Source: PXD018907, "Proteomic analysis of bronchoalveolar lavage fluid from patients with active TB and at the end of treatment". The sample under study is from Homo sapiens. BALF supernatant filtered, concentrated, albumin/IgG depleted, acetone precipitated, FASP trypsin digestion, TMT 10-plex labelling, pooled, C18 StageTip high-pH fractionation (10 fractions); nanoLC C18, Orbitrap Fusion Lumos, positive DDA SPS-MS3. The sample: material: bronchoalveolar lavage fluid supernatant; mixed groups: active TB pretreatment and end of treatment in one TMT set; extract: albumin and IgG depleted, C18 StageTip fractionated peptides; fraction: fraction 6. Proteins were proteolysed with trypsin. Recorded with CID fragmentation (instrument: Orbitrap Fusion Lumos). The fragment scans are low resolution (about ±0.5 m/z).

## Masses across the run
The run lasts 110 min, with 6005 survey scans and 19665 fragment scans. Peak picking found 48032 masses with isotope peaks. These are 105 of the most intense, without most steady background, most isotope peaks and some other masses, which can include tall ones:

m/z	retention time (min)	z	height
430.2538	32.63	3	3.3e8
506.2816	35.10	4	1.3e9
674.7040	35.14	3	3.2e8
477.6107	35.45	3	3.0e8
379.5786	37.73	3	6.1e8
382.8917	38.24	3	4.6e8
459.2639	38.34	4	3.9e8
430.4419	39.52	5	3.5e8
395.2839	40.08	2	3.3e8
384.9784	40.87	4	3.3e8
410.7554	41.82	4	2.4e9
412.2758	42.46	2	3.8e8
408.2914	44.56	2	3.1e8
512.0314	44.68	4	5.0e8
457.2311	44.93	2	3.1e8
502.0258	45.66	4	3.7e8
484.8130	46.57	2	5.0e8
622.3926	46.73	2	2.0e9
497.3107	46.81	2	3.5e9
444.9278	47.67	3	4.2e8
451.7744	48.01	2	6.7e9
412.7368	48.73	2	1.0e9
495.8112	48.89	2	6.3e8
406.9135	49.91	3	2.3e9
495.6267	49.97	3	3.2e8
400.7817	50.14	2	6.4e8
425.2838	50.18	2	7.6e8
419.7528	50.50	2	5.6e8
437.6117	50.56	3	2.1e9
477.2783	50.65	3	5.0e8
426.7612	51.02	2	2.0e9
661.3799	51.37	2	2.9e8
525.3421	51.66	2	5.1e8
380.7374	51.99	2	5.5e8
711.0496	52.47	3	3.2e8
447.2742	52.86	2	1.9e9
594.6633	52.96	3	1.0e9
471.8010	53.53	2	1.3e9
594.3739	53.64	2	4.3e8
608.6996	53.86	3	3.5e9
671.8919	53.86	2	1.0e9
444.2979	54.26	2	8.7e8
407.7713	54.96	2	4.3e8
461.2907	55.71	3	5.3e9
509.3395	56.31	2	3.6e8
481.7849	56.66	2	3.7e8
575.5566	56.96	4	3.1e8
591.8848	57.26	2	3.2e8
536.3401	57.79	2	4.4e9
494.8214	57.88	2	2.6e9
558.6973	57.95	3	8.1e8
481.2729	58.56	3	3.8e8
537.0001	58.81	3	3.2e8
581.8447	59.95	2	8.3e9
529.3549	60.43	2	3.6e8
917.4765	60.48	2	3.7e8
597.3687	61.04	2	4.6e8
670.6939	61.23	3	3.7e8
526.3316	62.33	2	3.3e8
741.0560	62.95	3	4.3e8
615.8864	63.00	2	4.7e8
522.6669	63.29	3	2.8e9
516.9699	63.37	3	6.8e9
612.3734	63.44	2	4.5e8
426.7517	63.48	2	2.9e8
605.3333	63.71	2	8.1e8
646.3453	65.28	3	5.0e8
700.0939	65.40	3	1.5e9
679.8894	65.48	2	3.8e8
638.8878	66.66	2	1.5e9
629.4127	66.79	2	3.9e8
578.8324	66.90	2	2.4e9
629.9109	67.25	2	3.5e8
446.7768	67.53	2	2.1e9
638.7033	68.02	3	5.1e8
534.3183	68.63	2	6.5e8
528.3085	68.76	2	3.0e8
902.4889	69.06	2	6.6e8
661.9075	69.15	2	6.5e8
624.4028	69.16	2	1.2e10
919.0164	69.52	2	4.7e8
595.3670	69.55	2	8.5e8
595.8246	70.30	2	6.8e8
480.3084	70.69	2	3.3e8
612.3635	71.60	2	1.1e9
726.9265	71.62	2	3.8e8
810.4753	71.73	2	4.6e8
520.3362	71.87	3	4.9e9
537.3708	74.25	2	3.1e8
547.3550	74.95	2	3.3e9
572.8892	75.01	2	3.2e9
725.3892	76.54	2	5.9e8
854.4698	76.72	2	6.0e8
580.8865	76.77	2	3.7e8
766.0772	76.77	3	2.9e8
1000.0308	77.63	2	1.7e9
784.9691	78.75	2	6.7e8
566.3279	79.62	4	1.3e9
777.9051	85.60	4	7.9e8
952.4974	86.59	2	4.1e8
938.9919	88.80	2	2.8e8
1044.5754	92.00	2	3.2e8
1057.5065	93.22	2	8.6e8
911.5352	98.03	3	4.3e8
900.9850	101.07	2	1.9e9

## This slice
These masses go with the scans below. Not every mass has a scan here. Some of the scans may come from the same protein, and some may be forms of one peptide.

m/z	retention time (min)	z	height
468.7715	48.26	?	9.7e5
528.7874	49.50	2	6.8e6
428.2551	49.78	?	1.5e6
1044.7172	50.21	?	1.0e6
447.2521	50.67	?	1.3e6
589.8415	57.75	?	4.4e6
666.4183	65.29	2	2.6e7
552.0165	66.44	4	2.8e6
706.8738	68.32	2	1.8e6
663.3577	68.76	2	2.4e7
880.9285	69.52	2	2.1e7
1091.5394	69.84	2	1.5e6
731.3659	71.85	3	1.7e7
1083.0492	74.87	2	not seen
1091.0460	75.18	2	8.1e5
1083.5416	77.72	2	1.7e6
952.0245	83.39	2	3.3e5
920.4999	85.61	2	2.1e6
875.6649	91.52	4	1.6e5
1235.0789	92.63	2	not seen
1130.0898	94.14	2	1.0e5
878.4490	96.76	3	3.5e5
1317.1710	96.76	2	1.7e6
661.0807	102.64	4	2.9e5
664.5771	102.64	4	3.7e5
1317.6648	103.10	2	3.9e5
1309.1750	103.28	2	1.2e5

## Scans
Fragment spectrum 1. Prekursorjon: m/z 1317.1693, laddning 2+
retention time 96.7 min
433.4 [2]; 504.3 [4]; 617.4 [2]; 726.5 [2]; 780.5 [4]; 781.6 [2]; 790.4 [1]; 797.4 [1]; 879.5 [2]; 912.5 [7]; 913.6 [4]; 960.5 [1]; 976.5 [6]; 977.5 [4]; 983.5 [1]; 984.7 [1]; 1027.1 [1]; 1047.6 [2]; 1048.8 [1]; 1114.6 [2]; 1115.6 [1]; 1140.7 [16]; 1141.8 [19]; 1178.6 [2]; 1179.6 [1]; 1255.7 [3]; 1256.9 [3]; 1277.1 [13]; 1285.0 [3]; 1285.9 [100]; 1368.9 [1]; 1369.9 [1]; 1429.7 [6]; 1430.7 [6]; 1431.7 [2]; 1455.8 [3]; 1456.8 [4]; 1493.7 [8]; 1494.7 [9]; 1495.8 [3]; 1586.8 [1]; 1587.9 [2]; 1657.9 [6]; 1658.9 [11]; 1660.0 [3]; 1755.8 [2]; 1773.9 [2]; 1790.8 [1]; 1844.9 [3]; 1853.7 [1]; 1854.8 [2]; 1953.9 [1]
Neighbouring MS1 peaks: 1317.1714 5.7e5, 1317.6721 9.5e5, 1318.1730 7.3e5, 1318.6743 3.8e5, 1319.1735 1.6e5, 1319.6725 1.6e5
Rank 1: [+229.1629]-IM[+15.9949]NGEADAMSLDGGFVYIAGK[+229.1629], 99%
Source protein: Serotransferrin (TF, P02787)
Peak annotations: 433.4 y2; 504.3 y3; 617.4 y4; 780.5 y5; 781.6 y5 M+1; 790.4 b5; 879.5 y6; 976.5 b7; 977.5 b7 M+1; 1140.7 y9; 1178.6 b9; 1179.6 b9 M+1; 1255.7 y10; 1455.8 y12; 1493.7 b12; 1657.9 y14

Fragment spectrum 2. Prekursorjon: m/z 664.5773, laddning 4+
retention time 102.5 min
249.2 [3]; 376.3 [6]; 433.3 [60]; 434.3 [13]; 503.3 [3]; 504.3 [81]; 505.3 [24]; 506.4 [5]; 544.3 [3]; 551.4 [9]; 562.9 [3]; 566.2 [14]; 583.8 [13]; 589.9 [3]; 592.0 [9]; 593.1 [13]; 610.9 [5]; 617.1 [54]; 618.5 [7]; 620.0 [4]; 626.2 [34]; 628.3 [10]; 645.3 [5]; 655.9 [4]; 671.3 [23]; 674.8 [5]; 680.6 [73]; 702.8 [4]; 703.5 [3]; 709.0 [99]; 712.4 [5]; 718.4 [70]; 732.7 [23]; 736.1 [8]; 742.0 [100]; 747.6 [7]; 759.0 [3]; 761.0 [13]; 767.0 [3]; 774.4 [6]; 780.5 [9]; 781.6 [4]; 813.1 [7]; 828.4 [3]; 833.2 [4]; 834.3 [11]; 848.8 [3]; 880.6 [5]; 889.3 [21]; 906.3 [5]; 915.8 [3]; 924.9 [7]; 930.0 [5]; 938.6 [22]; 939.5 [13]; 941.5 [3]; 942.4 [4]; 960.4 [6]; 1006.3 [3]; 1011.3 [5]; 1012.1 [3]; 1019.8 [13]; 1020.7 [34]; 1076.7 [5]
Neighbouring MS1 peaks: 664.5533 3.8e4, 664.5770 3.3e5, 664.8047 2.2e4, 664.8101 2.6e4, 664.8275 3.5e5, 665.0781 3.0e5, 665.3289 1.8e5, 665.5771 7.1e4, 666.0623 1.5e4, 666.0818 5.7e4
Compared with scan 1, the neutral mass is about 21.96 Da heavier. Recurring here: that scan's y2, y3 and y5.
Rank 1: [+229.1629]-IMNGEADAMSLDGGFVYIAGK[+229.1629] with a calcium ion in place of two protons (+37.947 Da); the site is not settled, 90%
Source protein: Serotransferrin (TF, P02787)
Peak annotations: 376.3 y1; 433.3 y2; 434.3 y2 M+1; 504.3 y3; 505.3 y3 M+1; 628.3 b4-NH3; 645.3 b4; 747.6 y12++; 774.4 b5; 780.5 y5; 781.6 y5 M+1; 813.1 y13++; 828.4 b6-NH3; 889.3 b15++; 938.6 b16++; 941.5 y16++; 942.4 b7-H2O; 960.4 b7; 1019.8 b17++; 1076.7 b18++

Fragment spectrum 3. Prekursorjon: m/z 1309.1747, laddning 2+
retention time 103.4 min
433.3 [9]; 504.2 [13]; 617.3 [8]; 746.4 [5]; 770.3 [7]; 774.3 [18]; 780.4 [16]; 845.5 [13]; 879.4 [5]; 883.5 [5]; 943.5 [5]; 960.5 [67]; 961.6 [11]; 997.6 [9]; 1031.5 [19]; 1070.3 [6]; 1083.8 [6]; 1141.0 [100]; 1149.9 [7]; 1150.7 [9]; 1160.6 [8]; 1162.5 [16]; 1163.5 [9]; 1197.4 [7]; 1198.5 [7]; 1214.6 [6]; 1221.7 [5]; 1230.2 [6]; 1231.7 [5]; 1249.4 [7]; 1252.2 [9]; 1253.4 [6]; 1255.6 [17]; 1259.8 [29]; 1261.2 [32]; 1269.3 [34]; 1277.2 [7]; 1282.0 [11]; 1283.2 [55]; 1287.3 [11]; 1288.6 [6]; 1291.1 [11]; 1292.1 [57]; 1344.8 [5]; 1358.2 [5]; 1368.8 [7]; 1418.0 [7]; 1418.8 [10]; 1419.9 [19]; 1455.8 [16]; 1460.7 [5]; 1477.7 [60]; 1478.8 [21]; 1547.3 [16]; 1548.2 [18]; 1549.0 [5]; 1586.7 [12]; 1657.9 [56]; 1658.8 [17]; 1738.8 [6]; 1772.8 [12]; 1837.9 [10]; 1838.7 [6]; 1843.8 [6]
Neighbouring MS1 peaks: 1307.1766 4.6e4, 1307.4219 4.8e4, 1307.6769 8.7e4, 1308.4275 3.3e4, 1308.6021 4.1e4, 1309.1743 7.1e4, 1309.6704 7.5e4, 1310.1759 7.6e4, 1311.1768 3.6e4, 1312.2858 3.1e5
Relative to scan 1, the neutral mass is about 15.99 Da lighter. Shared peaks include that scan's y2, y3, y5, y6, y10, y12 and y14. Moved by the same mass: that scan's b5 to 774.3, b7 to 960.5, b9 to 1162.5, b12 to 1477.7.
Rank 1: [+229.1629]-IMNGEADAMSLDGGFVYIAGK[+229.1629], 99%
Source protein: Serotransferrin (TF, P02787)
Peak annotations: 433.3 y2; 504.2 y3; 746.4 a5; 774.3 b5; 780.4 y5; 845.5 b6; 879.4 y6; 943.5 b7-NH3; 960.5 b7; 961.6 b7 M+1; 1031.5 b8; 1162.5 b9; 1163.5 b9 M+1; 1231.7 b10-H2O; 1255.6 y10; 1344.8 b11-H2O; 1368.8 y11; 1455.8 y12; 1460.7 b12-NH3; 1477.7 b12; 1478.8 b12 M+1; 1586.7 y13; 1657.9 y14; 1658.8 y14 M+1; 1738.8 b15; 1772.8 y15; 1837.9 b16; 1838.7 b16 M+1; 1843.8 y16

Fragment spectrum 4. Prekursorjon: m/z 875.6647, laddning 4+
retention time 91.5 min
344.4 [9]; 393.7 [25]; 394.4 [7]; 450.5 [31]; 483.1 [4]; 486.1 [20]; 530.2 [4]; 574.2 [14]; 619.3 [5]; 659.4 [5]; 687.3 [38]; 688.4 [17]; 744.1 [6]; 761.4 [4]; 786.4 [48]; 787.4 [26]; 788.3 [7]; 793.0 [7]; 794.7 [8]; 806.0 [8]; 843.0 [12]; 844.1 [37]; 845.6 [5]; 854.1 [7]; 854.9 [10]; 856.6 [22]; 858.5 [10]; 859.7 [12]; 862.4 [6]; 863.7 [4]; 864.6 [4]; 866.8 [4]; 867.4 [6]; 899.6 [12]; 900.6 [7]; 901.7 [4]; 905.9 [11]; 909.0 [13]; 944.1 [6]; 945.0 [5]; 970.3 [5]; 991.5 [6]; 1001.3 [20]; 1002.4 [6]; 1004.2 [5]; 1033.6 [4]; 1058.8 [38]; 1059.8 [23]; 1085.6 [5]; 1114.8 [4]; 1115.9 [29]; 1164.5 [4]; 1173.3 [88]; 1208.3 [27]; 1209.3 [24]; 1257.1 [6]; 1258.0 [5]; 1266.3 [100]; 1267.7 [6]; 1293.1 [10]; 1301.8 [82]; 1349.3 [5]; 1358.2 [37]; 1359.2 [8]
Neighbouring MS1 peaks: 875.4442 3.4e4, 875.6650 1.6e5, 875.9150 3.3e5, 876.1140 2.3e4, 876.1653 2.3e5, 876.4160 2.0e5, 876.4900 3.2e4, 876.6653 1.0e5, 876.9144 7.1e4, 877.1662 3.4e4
Rank 1: [+229.1629]-SPC[+57.0215]IVLADADLDNAVEFAHHGVFYHQGQC[+57.0215], 90%
Source protein: Aldehyde dehydrogenase 1A1 (ALDH1A1, P00352)
Peak annotations: 344.4 b4++; 393.7 b5++; 450.5 b6++; 574.2 b3; 687.3 b4; 688.4 b4 M+1; 786.4 b5; 787.4 b5 M+1; 794.7 y13++; 843.0 b14++; 844.1 y22+++; 944.1 y16++; 1001.3 y17++; 1058.8 y18++; 1085.6 b8; 1208.3 y21++

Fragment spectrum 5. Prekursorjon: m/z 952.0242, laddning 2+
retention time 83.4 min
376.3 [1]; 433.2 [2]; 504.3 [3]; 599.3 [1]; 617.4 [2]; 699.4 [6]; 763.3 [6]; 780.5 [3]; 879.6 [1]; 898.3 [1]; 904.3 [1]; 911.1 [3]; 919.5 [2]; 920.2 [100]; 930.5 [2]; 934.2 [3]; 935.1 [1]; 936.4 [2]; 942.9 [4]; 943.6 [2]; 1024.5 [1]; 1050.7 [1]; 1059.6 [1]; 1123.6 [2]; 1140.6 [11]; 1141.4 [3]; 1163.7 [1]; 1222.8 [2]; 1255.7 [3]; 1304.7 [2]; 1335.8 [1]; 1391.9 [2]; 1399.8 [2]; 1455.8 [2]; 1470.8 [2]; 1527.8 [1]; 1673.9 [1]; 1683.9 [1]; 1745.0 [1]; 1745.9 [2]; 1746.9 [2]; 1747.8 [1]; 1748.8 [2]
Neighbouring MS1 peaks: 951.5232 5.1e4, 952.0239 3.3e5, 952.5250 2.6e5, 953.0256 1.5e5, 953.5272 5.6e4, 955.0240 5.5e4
Relative to scan 1, this peptide measures about 730.29 Da lighter. Recurring here: that scan's y2, y3, y4, y5, y6, y9 and y10. Moved by the same mass: that scan's b12 to 763.3 (b5 here).
Rank 1: [+229.1629]-AM[+15.9949]SLDGGFVYIAGK[+229.1629], 99%
Source protein: Serotransferrin (TF, P02787)
Peak annotations: 376.3 y1; 433.2 y2; 504.3 y3; 617.4 y4; 763.3 b5; 780.5 y5; 879.6 y6; 942.9 precursor-H2O++; 1024.5 b8; 1123.6 b9; 1140.6 y9; 1255.7 y10; 1470.8 b12; 1527.8 b13

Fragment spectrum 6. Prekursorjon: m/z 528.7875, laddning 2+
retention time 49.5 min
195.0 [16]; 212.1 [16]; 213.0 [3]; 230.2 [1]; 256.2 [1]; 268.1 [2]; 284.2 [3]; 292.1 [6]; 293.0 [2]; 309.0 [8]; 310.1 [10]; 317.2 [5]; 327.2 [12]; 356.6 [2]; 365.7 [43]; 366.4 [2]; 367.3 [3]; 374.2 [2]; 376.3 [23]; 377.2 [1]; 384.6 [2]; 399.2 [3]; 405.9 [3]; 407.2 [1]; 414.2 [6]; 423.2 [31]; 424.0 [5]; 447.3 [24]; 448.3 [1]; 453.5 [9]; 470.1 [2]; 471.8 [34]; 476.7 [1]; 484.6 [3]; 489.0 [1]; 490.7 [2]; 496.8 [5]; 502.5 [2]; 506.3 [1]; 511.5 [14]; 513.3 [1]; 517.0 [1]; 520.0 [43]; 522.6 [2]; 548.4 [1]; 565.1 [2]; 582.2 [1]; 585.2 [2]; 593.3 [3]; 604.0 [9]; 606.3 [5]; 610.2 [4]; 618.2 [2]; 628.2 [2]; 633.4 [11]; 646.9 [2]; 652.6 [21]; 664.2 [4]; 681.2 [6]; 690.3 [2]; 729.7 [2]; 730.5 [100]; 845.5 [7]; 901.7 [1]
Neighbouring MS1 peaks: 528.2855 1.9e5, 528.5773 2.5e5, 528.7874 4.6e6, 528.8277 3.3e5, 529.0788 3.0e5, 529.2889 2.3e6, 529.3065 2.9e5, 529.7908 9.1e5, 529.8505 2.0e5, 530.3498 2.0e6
Rank 1: NPDPWAK[+229.1629], 99%
Source protein: Serotransferrin (TF, P02787)
Peak annotations: 195.0 b2-NH3; 212.1 b2; 309.0 b3-H2O; 310.1 b3-NH3; 327.2 b3; 365.7 y4++; 376.3 y1; 377.2 y1 M+1; 423.2 y5++; 447.3 y2; 448.3 y2 M+1; 471.8 y6++; 520.0 precursor-H2O++; 593.3 b5-NH3; 610.2 b5; 633.4 y3; 664.2 b6-NH3; 681.2 b6; 730.5 y4; 845.5 y5

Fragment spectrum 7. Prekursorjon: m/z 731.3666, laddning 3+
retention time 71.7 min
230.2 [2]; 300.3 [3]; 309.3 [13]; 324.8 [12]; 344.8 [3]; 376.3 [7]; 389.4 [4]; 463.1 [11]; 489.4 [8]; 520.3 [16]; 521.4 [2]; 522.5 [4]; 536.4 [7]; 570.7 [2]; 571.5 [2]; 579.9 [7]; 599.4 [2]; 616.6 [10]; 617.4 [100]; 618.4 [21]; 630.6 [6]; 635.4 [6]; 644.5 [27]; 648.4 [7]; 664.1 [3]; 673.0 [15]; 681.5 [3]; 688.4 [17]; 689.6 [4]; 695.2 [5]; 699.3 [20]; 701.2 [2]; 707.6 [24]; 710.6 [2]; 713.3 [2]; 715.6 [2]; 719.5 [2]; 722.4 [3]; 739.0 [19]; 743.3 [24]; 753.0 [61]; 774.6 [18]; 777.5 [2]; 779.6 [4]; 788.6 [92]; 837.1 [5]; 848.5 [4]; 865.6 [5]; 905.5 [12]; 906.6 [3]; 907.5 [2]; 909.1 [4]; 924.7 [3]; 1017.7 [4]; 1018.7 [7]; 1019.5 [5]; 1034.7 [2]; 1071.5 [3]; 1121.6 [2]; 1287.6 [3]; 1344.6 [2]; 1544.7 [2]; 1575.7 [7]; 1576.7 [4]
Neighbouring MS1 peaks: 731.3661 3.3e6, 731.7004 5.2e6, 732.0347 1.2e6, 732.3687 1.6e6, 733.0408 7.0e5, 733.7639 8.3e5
Rank 1: [+229.1629]-RFDEFFSEGC[+57.0215]APGSK[+229.1629], 99%
Source protein: Serotransferrin (TF, P02787)
Peak annotations: 309.3 y4++; 324.8 b3++; 344.8 y5++; 376.3 y1; 389.4 b4++; 463.1 b5++; 520.3 y3; 521.4 y3 M+1; 536.4 b6++; 579.9 b7++; 599.4 y4-H2O; 617.4 y4; 618.4 y4 M+1; 644.5 b8++; 648.4 b3; 673.0 b9++; 688.4 y5; 699.3 y11-H2O++; 753.0 b10++; 777.5 b4; 788.6 b11++; 837.1 b12++; 848.5 y6; 865.6 b13++; 905.5 y7; 909.1 b14++; 1071.5 b6; 1121.6 y9; 1287.6 b8; 1344.6 b9; 1544.7 y12; 1575.7 b11; 1576.7 b11 M+1

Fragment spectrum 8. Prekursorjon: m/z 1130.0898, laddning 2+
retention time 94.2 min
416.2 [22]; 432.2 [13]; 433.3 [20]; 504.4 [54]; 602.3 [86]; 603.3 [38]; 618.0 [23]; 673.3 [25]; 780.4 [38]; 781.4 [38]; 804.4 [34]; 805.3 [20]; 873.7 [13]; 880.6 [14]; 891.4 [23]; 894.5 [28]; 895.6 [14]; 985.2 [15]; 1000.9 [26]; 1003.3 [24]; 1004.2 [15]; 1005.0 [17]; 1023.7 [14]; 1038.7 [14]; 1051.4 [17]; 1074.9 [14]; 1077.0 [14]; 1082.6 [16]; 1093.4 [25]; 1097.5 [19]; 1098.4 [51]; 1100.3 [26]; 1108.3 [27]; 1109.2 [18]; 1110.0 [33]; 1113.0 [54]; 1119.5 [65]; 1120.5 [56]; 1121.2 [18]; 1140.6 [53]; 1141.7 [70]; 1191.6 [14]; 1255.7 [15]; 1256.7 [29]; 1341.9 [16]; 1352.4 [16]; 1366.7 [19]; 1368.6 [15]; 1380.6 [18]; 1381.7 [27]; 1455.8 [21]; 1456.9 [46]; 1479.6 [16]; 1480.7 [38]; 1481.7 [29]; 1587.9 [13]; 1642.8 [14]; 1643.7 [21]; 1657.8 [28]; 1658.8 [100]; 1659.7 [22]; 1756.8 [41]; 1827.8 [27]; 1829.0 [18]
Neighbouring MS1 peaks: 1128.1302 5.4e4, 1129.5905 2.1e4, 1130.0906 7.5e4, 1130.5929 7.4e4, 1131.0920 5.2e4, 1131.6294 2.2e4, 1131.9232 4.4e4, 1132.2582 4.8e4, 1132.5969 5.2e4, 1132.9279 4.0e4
Compared with scan 3, the neutral mass is about 358.17 Da lighter. Shared peaks include that scan's y2, y3, y5, y10, y12 and y14. Shifted by that mass: scan 3's b5 to 416.2 (b2 here), b7 to 602.3 (b4 here), b8 to 673.3 (b5 here), b9 to 804.4 (b6 here), b12 to 1119.5 (b9 here).
Rank 1: [+229.1629]-GEADAMSLDGGFVYIAGK[+229.1629], 99%
Source protein: Serotransferrin (TF, P02787)
Peak annotations: 416.2 b2; 433.3 y2; 504.4 y3; 602.3 b4; 603.3 b4 M+1; 673.3 b5; 780.4 y5; 804.4 b6; 805.3 b6 M+1; 891.4 b7; 1119.5 b9; 1120.5 b9 M+1; 1121.2 precursor-H2O++; 1140.6 y9; 1255.7 y10; 1380.6 b12; 1455.8 y12; 1479.6 b13; 1642.8 b14; 1657.8 y14

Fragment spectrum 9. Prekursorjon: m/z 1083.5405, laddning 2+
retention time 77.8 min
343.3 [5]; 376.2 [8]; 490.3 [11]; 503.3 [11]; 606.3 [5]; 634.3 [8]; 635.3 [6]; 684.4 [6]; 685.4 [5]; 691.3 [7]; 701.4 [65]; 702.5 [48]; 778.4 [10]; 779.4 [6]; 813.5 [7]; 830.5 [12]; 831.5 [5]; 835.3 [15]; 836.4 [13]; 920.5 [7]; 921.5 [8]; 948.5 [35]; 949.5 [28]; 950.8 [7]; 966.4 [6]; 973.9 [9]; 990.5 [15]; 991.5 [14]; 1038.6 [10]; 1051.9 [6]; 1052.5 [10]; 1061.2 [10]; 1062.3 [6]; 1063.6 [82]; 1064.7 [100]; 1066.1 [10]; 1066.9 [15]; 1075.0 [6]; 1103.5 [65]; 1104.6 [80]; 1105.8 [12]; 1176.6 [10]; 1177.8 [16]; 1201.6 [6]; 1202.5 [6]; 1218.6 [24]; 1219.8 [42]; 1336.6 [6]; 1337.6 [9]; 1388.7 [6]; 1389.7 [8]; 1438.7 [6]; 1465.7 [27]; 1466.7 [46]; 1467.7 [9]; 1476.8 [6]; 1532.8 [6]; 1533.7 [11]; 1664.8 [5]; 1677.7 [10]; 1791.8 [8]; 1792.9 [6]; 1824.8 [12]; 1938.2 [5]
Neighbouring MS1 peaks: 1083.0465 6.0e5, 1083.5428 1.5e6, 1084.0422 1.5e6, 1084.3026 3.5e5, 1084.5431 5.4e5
Rank 1: [+229.1629]-LC[+57.0215]MGSGLN[+0.9840]LC[+57.0215]EPNNK[+229.1629], 99%
Source protein: Serotransferrin (TF, P02787)
Peak annotations: 343.3 b1; 376.2 y1; 490.3 y2; 503.3 b2; 606.3 a3; 634.3 b3; 684.4 y4-NH3; 691.3 b4; 701.4 y4; 778.4 b5; 779.4 b5 M+1; 813.5 y5-NH3; 830.5 y5; 831.5 y5 M+1; 835.3 b6; 920.5 a7; 948.5 b7; 990.5 y6; 1063.6 b8; 1103.5 y7; 1176.6 b9; 1201.6 y8-NH3; 1218.6 y8; 1336.6 b10; 1388.7 y10; 1465.7 b11; 1532.8 y12

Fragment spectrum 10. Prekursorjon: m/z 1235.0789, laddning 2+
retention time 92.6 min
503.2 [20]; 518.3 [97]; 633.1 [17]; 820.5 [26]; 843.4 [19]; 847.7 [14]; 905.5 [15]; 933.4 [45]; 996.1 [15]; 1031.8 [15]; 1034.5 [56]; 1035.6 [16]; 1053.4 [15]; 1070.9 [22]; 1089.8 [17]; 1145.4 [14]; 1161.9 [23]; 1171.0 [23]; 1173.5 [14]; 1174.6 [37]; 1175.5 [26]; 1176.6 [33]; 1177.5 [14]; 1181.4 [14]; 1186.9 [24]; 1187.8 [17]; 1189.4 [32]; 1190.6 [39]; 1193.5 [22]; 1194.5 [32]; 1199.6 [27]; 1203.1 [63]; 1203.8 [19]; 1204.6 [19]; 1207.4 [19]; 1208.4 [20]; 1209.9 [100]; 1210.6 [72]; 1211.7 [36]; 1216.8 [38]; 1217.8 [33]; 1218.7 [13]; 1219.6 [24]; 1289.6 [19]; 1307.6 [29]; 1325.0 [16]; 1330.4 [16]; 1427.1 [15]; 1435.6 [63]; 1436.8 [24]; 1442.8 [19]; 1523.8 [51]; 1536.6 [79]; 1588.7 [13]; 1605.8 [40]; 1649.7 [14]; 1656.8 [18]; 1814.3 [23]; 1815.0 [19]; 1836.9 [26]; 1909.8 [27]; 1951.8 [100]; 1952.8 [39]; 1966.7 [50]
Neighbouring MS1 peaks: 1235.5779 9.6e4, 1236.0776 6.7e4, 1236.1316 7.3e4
Rank 1: [+229.1629]-SWGPYITC[+57.0215]IQGLC[+57.0215]AN[+0.9840]NNDR, 95%
Source protein: Transcobalamin-1 (TCN1, P20061)
Peak annotations: 503.2 b2; 518.3 y4; 633.1 y5; 820.5 b5; 905.5 a6; 933.4 b6; 1034.5 b7; 1035.6 b7 M+1; 1145.4 y10-NH3; 1176.6 b8-H2O; 1177.5 b8-H2O M+1; 1194.5 b8; 1289.6 b9-H2O; 1307.6 b9; 1435.6 y12; 1536.6 y13; 1588.7 b12-NH3; 1605.8 b12; 1649.7 y14; 1836.9 b14; 1909.8 y16; 1951.8 b15; 1952.8 b15 M+1; 1966.7 y17

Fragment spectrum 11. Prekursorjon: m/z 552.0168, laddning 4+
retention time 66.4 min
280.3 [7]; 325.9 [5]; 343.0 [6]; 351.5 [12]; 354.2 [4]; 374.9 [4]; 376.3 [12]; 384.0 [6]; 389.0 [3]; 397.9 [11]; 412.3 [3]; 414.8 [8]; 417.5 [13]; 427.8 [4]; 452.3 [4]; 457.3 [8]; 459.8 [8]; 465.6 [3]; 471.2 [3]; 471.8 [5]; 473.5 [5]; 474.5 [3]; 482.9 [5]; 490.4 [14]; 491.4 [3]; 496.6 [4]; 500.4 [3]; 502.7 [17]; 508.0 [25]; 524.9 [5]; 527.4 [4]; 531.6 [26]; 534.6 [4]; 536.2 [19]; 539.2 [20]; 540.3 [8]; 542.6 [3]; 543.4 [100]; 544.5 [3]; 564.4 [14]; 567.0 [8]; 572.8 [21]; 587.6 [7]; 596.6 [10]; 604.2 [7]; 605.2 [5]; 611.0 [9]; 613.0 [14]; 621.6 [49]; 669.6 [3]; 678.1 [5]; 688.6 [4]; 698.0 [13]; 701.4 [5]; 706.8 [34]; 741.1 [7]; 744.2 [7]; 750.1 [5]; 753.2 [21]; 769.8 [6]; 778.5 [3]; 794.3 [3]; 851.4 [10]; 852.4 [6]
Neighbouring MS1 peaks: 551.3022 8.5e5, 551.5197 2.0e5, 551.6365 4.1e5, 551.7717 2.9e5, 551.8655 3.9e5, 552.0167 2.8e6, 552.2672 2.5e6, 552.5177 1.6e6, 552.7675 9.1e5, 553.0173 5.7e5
Compared with scan 9, this peptide measures about 38.97 Da heavier. Shared peaks include scan 9's y1, y2 and y4.
Rank 1: [+229.1629]-LC[+57.0215]M[+15.9949]GSGLNLC[+57.0215]EPNNK[+229.1629] with an aluminium ion in place of three protons (+23.958 Da) (unlocalised), 90%
Source protein: Serotransferrin (TF, P02787)
Peak annotations: 351.5 y4++; 376.3 y1; 490.4 y2; 491.4 y2 M+1; 508.0 y6++; 564.4 y7++; 596.6 b9++; 604.2 y3; 621.6 y8++; 701.4 y4; 706.8 y10++; 753.2 b11++; 778.5 y12++; 794.3 b5; 851.4 b6; 852.4 b6 M+1

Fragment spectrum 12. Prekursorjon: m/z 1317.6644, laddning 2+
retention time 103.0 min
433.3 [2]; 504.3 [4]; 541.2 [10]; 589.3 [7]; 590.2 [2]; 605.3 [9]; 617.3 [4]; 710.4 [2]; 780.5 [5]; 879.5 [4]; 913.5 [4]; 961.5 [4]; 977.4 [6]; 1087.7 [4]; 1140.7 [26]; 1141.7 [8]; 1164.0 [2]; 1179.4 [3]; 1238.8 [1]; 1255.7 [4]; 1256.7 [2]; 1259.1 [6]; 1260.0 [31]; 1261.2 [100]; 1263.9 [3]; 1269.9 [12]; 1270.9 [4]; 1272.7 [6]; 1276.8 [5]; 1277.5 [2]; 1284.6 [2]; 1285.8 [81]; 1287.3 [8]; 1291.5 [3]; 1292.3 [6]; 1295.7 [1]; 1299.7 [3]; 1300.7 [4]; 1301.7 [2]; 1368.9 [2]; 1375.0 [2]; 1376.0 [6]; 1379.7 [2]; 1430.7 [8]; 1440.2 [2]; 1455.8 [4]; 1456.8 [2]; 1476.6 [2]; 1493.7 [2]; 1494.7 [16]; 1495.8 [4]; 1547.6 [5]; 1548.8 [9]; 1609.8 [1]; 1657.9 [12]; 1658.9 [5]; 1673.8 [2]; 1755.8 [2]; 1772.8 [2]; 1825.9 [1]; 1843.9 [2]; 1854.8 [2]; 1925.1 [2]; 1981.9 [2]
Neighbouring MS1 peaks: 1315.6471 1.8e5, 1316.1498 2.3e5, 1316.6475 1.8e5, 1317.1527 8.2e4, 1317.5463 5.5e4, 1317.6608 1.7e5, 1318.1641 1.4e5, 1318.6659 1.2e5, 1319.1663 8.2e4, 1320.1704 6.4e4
Against scan 1, this peptide measures about 0.99 Da heavier. Recurring here: that scan's y3, y4, y5, y6, y9, y10, y12 and y14.
Rank 1: [+229.1629]-IM[+15.9949]N[+0.9840]GEADAMSLDGGFVYIAGK[+229.1629], 90%
Source protein: Serotransferrin (TF, P02787)
Peak annotations: 433.3 y2; 504.3 y3; 605.3 b3; 617.3 y4; 780.5 y5; 879.5 y6; 913.5 y16-H2O++; 977.4 b7; 1140.7 y9; 1141.7 y9 M+1; 1179.4 b9; 1255.7 y10; 1256.7 y10 M+1; 1379.7 b11; 1455.8 y12; 1456.8 y12 M+1; 1476.6 b12-H2O; 1494.7 b12; 1495.8 b12 M+1; 1657.9 y14; 1658.9 y14 M+1; 1755.8 b15; 1825.9 y16-H2O; 1843.9 y16; 1854.8 b16

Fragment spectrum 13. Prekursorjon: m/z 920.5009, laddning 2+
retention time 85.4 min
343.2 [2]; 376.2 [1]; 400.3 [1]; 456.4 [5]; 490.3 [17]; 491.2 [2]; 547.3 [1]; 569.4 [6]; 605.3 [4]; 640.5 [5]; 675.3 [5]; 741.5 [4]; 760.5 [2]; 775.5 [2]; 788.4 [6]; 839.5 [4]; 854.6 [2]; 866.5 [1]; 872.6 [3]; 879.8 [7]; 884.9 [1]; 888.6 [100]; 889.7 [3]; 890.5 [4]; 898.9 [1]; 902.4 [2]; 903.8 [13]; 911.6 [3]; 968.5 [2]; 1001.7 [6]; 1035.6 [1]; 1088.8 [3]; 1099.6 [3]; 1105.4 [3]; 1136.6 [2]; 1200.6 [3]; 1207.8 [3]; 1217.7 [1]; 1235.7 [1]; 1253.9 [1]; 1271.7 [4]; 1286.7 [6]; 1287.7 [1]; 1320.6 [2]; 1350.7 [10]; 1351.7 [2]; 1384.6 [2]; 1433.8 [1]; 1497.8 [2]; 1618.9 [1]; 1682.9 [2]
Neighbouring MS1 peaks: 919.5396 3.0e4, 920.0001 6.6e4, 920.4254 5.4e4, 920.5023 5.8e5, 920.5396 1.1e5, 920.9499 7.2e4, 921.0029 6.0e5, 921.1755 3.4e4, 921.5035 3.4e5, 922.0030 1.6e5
Rank 1: [+229.1629]-LLLATMESM[+15.9949]N[+0.9840]GGK[+229.1629], 99%
Source protein: Aldehyde dehydrogenase 1A1 (ALDH1A1, P00352)
Peak annotations: 343.2 b1; 456.4 b2; 490.3 y3; 491.2 y3 M+1; 569.4 b3; 605.3 y4; 640.5 b4; 741.5 b5; 839.5 y6; 854.6 b6-H2O; 872.6 b6; 911.6 precursor-H2O++; 968.5 y7; 1001.7 b7; 1088.8 b8; 1099.6 y8; 1200.6 y9; 1217.7 b9-H2O; 1235.7 b9; 1271.7 y10; 1350.7 b10; 1351.7 b10 M+1

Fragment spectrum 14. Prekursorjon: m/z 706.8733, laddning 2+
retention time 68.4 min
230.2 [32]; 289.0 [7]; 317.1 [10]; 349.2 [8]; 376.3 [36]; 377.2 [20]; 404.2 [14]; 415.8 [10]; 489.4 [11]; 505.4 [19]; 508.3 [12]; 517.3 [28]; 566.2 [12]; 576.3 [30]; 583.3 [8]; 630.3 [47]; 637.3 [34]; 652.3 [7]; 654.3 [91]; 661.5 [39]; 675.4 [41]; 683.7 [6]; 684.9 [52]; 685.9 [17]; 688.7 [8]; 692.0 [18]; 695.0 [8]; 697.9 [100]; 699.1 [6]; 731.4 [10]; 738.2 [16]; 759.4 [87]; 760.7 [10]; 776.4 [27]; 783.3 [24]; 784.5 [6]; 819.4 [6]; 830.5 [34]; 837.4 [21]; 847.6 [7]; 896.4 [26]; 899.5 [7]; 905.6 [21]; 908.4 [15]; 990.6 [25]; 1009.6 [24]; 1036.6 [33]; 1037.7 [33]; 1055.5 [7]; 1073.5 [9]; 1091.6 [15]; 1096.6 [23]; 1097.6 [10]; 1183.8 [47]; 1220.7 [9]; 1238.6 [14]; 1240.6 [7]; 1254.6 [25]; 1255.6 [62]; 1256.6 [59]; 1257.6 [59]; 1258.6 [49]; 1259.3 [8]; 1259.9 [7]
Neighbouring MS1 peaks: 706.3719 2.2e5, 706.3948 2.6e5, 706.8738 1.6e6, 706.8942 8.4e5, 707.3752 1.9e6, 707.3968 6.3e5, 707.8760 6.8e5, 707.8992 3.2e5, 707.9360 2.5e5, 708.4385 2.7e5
Rank 1: [+229.1629]-SSLLEAC[+57.0215]TFR, 99%
Source protein: Serotransferrin (TF, P02787)
Peak annotations: 317.1 b1; 376.3 a2; 404.2 b2; 489.4 a3; 505.4 y8++; 517.3 b3; 566.2 y4-NH3; 583.3 y4; 630.3 b4; 637.3 y5-NH3; 654.3 y5; 697.9 precursor-H2O++; 759.4 b5; 783.3 y6; 830.5 b6; 896.4 y7; 990.6 b7; 1009.6 y8; 1073.5 b8-H2O; 1091.6 b8; 1096.6 y9; 1097.6 y9 M+1; 1220.7 b9-H2O; 1238.6 b9

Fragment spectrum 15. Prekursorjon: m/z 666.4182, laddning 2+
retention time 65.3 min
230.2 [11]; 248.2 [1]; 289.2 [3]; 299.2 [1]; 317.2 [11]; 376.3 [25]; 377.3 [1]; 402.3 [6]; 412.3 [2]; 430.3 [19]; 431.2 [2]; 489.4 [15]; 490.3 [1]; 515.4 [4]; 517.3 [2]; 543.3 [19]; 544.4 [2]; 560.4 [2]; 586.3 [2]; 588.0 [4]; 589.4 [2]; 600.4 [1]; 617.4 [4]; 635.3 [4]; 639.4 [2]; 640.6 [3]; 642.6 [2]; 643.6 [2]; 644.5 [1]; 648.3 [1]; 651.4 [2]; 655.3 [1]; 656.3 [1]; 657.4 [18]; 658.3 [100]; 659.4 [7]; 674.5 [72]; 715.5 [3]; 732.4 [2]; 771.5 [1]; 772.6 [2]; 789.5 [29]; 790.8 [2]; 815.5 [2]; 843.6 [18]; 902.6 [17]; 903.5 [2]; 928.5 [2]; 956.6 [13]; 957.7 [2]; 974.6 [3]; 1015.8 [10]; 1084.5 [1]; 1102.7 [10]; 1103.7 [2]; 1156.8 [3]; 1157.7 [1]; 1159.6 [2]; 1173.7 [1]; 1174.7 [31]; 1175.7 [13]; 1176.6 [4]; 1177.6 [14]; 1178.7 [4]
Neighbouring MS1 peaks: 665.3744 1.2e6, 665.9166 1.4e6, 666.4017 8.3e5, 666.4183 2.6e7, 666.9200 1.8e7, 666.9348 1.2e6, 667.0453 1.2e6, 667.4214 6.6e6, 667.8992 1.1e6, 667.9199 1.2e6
Rank 1: [+229.1629]-SLIN[+0.9840]GQIK[+229.1629], 99%
Source protein: Transcobalamin-1 (TCN1, P20061)
Peak annotations: 289.2 a1; 317.2 b1; 376.3 y1; 377.3 y1 M+1; 402.3 a2; 430.3 b2; 431.2 b2 M+1; 489.4 y2; 490.3 y2 M+1; 515.4 a3; 543.3 b3; 544.4 b3 M+1; 617.4 y3; 658.3 b4; 659.4 b4 M+1; 674.5 y4; 715.5 b5; 789.5 y5; 843.6 b6; 902.6 y6; 903.5 y6 M+1; 956.6 b7; 957.7 b7 M+1; 1015.8 y7

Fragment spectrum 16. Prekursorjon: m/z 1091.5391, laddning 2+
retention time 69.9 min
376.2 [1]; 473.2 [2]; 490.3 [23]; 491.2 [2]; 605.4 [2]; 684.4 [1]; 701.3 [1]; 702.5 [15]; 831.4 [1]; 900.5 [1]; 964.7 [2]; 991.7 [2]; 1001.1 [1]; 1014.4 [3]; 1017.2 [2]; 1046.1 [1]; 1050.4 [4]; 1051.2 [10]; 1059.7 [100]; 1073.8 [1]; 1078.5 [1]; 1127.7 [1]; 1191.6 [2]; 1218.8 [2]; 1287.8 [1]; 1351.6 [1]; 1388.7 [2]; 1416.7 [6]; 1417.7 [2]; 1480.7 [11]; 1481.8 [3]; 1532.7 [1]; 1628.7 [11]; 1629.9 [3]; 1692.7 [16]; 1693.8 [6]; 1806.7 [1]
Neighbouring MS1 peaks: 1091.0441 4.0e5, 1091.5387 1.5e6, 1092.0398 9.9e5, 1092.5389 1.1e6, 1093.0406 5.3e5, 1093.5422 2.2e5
Relative to scan 9, the neutral mass is about 16.00 Da heavier. Recurring here: that scan's y1, y2 and y8. Moved by the same mass: that scan's b7 to 964.7.
Rank 1: [+229.1629]-LC[+57.0215]M[+15.9949]GSGLNLC[+57.0215]EPN[+0.9840]NK[+229.1629], 95%
Source protein: Serotransferrin (TF, P02787)
Peak annotations: 376.2 y1; 473.2 y2-NH3; 490.3 y2; 491.2 y2 M+1; 605.4 y3; 702.5 y4; 831.4 y5; 964.7 b7; 991.7 y6; 1050.4 a8; 1078.5 b8; 1191.6 b9; 1218.8 y8; 1351.6 b10; 1480.7 b11; 1481.8 b11 M+1; 1692.7 b13; 1693.8 b13 M+1; 1806.7 b14

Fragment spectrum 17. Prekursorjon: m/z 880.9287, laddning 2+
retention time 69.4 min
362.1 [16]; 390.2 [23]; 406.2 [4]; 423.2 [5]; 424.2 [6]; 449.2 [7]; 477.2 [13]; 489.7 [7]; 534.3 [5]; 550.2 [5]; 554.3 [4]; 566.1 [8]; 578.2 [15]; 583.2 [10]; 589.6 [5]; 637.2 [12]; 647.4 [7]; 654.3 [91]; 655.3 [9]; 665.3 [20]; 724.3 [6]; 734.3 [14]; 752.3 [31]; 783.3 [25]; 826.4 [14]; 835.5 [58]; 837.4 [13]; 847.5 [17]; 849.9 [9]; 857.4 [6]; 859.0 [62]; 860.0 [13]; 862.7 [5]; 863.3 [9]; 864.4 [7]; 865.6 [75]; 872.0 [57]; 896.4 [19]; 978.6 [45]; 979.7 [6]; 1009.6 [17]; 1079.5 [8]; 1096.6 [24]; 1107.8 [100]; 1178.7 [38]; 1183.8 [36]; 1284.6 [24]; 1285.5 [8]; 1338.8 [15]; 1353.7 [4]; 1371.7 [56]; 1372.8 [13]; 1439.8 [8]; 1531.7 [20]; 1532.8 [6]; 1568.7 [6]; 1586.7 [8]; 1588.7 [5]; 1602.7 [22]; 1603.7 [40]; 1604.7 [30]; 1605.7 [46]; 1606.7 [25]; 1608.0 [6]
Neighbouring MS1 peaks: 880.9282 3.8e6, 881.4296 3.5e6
Relative to scan 14, this peptide measures about 348.11 Da heavier. Shared peaks include scan 14's y4, y5, y6, y7, y8 and y9. Moved by the same mass: scan 14's b1 to 665.3 (b4 here), b2 to 752.3 (b5 here), b3 to 865.6 (b6 here), b4 to 978.6 (b7 here), b5 to 1107.8 (b8 here).
Rank 1: [+229.1629]-C[+57.0215]STSSLLEAC[+57.0215]TFR, 99%
Source protein: Serotransferrin (TF, P02787)
Peak annotations: 362.1 a1; 390.2 b1; 406.2 y3-NH3; 423.2 y3; 477.2 b2; 550.2 a3; 578.2 b3; 583.2 y4; 637.2 y5-NH3 or a4; 647.4 b4-H2O; 654.3 y5; 655.3 y5 M+1; 665.3 b4; 724.3 a5; 734.3 b5-H2O; 752.3 b5; 783.3 y6; 847.5 b6-H2O; 865.6 b6; 872.0 precursor-H2O++; 896.4 y7; 978.6 b7; 979.7 b7 M+1; 1009.6 y8; 1096.6 y9; 1107.8 b8; 1178.7 b9; 1183.8 y10; 1284.6 y11; 1285.5 y11 M+1; 1353.7 y12-H2O; 1371.7 y12; 1372.8 y12 M+1; 1439.8 b11; 1568.7 b12-H2O; 1586.7 b12

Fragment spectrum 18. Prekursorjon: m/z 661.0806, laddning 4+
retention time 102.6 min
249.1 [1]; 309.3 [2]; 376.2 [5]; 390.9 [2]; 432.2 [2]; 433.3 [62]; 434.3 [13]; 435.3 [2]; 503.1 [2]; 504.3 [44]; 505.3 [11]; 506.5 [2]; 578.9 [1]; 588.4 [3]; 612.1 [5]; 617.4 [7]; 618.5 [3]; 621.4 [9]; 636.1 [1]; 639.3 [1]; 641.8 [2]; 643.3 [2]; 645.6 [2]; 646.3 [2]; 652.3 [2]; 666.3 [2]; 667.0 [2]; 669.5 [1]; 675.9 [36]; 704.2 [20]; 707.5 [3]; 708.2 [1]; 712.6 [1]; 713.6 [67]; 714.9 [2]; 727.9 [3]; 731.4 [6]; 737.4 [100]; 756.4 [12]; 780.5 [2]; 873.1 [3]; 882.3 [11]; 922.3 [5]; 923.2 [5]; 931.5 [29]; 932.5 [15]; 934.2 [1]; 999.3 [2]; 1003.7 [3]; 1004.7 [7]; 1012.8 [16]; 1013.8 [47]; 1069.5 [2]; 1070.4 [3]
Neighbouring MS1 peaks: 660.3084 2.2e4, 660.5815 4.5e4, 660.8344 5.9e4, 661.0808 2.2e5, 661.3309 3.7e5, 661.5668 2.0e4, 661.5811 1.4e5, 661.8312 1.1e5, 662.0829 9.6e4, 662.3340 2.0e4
Rank 1: [+229.1629]-IMNGEADAMSLDGGFVYIAGK[+229.1629] plus an aluminium ion in place of three protons (+23.958 Da), site not determined, 40%
Source protein: Serotransferrin (TF, P02787), if the peptide is right
Peak annotations: 309.3 y4++; 376.2 y1; 433.3 y2; 434.3 y2 M+1; 504.3 y3; 505.3 y3 M+1; 588.4 b3; 617.4 y4; 618.5 y4 M+1; 731.4 y12-H2O++; 756.4 b5-H2O; 882.3 b15++; 922.3 b16-H2O++; 931.5 b16++; 1012.8 b17++; 1069.5 b18++

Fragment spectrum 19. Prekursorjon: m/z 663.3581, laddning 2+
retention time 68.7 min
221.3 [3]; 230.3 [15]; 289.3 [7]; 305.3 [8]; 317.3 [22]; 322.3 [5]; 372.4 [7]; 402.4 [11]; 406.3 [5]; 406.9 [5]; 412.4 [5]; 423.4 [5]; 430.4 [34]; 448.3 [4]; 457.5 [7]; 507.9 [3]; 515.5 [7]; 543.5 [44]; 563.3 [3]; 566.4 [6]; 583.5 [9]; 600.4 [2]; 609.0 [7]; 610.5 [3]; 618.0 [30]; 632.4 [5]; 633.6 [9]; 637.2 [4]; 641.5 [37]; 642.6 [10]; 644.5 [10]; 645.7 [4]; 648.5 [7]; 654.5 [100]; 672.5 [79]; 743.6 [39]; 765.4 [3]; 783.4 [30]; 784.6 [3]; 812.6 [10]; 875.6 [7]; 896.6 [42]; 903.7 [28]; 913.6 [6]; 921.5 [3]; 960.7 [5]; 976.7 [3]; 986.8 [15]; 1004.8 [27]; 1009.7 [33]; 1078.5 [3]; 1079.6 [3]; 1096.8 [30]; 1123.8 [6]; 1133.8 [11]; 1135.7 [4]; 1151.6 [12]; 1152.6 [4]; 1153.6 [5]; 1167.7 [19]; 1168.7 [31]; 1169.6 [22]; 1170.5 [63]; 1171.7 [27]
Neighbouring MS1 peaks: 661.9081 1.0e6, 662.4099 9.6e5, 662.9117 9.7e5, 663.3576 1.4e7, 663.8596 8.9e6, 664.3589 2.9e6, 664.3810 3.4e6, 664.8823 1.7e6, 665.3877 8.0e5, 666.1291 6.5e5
Relative to scan 14, the neutral mass is about 87.03 Da lighter. The peaks in common include that scan's b1, y4, y6, y7 and y8. Shifted by that mass: that scan's b3 to 430.4 (b2 here), b4 to 543.5 (b3 here), b5 to 672.5 (b4 here), b6 to 743.6 (b5 here), b7 to 903.7 (b6 here).
Rank 1: [+229.1629]-SLLEAC[+57.0215]TFR, 99%
Source protein: Serotransferrin (TF, P02787)
Peak annotations: 289.3 a1; 305.3 y2-NH3; 317.3 b1; 322.3 y2; 402.4 a2; 406.3 y3-NH3; 412.4 b2-H2O; 423.4 y3; 430.4 b2; 515.5 a3; 543.5 b3; 566.4 y4-NH3; 583.5 y4; 644.5 a4; 672.5 b4; 743.6 b5; 765.4 y6-H2O; 783.4 y6; 875.6 a6; 896.6 y7; 903.7 b6; 976.7 a7; 986.8 b7-H2O; 1004.8 b7; 1009.7 y8; 1133.8 b8-H2O; 1151.6 b8; 1152.6 b8 M+1

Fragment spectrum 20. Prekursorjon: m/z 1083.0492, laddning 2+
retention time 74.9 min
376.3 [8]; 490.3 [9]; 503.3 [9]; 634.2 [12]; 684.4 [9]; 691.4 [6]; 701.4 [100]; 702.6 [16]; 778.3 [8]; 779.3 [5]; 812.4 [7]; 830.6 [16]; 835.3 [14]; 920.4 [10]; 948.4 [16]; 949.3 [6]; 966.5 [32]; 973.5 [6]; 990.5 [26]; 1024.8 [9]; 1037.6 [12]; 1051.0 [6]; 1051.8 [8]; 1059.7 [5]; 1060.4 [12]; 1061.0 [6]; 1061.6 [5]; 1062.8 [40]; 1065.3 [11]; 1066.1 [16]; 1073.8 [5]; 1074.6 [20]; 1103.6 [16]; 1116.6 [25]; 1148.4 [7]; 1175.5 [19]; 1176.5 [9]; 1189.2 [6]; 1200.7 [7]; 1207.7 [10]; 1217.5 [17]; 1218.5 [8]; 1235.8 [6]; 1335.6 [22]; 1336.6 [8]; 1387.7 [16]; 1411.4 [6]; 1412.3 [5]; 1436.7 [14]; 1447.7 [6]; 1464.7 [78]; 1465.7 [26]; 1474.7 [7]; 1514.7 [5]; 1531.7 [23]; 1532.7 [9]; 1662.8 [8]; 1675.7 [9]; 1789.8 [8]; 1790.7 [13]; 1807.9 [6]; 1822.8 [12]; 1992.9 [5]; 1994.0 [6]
Compared with scan 9, the neutral mass is about 0.98 Da lighter. The peaks in common include scan 9's b5, b6, b7, y1, y2, y4, y6 and y7.
Rank 1: [+229.1629]-LC[+57.0215]MGSGLNLC[+57.0215]EPNNK[+229.1629], 99%
Source protein: Serotransferrin (TF, P02787)
Peak annotations: 376.3 y1; 490.3 y2; 503.3 b2; 634.2 b3; 684.4 y4-NH3; 691.4 b4; 701.4 y4; 778.3 b5; 812.4 y5-H2O; 835.3 b6; 920.4 a7; 948.4 b7; 949.3 b7 M+1; 973.5 y6-NH3; 990.5 y6; 1073.8 precursor-H2O++; 1103.6 y7; 1175.5 b9; 1176.5 b9 M+1; 1217.5 y8; 1218.5 y8 M+1; 1335.6 b10; 1336.6 b10 M+1; 1387.7 y10; 1447.7 b11-NH3; 1464.7 b11; 1465.7 b11 M+1; 1474.7 y11; 1514.7 y12-NH3; 1531.7 y12; 1532.7 y12 M+1; 1662.8 y13; 1675.7 b13; 1789.8 b14; 1822.8 y14

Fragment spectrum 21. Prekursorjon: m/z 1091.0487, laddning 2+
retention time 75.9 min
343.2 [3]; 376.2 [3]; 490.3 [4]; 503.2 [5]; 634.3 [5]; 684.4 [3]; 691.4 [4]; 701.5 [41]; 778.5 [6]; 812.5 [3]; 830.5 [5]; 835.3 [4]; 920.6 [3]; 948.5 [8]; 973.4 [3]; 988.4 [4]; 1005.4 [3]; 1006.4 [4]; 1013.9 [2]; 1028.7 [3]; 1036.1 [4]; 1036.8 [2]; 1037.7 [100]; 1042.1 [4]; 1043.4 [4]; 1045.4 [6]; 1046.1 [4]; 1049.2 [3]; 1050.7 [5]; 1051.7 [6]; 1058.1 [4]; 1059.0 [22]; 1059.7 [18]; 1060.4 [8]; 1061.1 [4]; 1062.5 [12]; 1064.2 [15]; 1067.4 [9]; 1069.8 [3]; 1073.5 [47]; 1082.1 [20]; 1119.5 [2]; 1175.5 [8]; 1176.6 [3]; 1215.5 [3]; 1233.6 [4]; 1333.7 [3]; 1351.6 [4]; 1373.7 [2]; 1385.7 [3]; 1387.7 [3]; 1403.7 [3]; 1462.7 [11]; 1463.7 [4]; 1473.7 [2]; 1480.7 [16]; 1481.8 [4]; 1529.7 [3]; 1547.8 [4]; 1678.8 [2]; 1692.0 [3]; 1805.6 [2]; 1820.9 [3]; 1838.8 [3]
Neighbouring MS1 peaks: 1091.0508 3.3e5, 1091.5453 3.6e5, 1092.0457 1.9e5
Rank 1: no confident match

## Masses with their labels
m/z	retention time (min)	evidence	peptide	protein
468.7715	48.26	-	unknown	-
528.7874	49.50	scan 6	NPDPWAK[+229.1629]	TF
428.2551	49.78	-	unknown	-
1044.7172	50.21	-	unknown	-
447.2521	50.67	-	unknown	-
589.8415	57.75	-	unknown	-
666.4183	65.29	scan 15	[+229.1629]-SLIN[+0.9840]GQIK[+229.1629]	TCN1
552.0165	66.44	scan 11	[+229.1629]-LC[+57.0215]M[+15.9949]GSGLNLC[+57.0215]EPNNK[+229.1629], carrying an aluminium ion in place of three protons (+23.958 Da) at an undetermined site	TF
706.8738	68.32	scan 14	[+229.1629]-SSLLEAC[+57.0215]TFR	TF
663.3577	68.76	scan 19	[+229.1629]-SLLEAC[+57.0215]TFR	TF
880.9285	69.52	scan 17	[+229.1629]-C[+57.0215]STSSLLEAC[+57.0215]TFR	TF
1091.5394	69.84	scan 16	[+229.1629]-LC[+57.0215]M[+15.9949]GSGLNLC[+57.0215]EPN[+0.9840]NK[+229.1629]	TF
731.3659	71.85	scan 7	[+229.1629]-RFDEFFSEGC[+57.0215]APGSK[+229.1629]	TF
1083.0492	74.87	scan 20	[+229.1629]-LC[+57.0215]MGSGLNLC[+57.0215]EPNNK[+229.1629]	TF
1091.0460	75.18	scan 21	unknown	-
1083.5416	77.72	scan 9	[+229.1629]-LC[+57.0215]MGSGLN[+0.9840]LC[+57.0215]EPNNK[+229.1629]	TF
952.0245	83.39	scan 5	[+229.1629]-AM[+15.9949]SLDGGFVYIAGK[+229.1629]	TF
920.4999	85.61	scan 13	[+229.1629]-LLLATMESM[+15.9949]N[+0.9840]GGK[+229.1629]	ALDH1A1
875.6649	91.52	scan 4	[+229.1629]-SPC[+57.0215]IVLADADLDNAVEFAHHGVFYHQGQC[+57.0215]	ALDH1A1
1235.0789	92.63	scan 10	[+229.1629]-SWGPYITC[+57.0215]IQGLC[+57.0215]AN[+0.9840]NNDR	TCN1
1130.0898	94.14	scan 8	[+229.1629]-GEADAMSLDGGFVYIAGK[+229.1629]	TF
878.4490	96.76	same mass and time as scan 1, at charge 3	[+229.1629]-IM[+15.9949]NGEADAMSLDGGFVYIAGK[+229.1629]	TF
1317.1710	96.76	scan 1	[+229.1629]-IM[+15.9949]NGEADAMSLDGGFVYIAGK[+229.1629]	TF
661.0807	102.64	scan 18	[+229.1629]-IMNGEADAMSLDGGFVYIAGK[+229.1629] with an aluminium ion in place of three protons (+23.958 Da); the site is not settled (only a guess)	TF, if the peptide is right
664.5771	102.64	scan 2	[+229.1629]-IMNGEADAMSLDGGFVYIAGK[+229.1629] plus a calcium ion in place of two protons (+37.947 Da), site not determined	TF
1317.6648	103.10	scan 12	[+229.1629]-IM[+15.9949]N[+0.9840]GEADAMSLDGGFVYIAGK[+229.1629]	TF
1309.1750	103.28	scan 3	[+229.1629]-IMNGEADAMSLDGGFVYIAGK[+229.1629]	TF

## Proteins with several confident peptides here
- Scans 1, 2, 3, 5, 6, 7, 8, 9, 11, 12, 14, 16, 17, 19 and 20: 9 peptides of Serotransferrin (TF, P02787). These scans cover residues 400-420, 494-508, 516-530, 565-571 and 684-696 of its 698 residues. Scan 18 may belong here too.
- Scans 4 and 13: 2 peptides of Aldehyde dehydrogenase 1A1 (ALDH1A1, P00352). These scans cover residues 101-113 and 274-302 of its 501 residues.
- Scans 10 and 15: 2 peptides of Transcobalamin-1 (TCN1, P20061). These scans cover residues 201-208 and 381-399 of its 433 residues.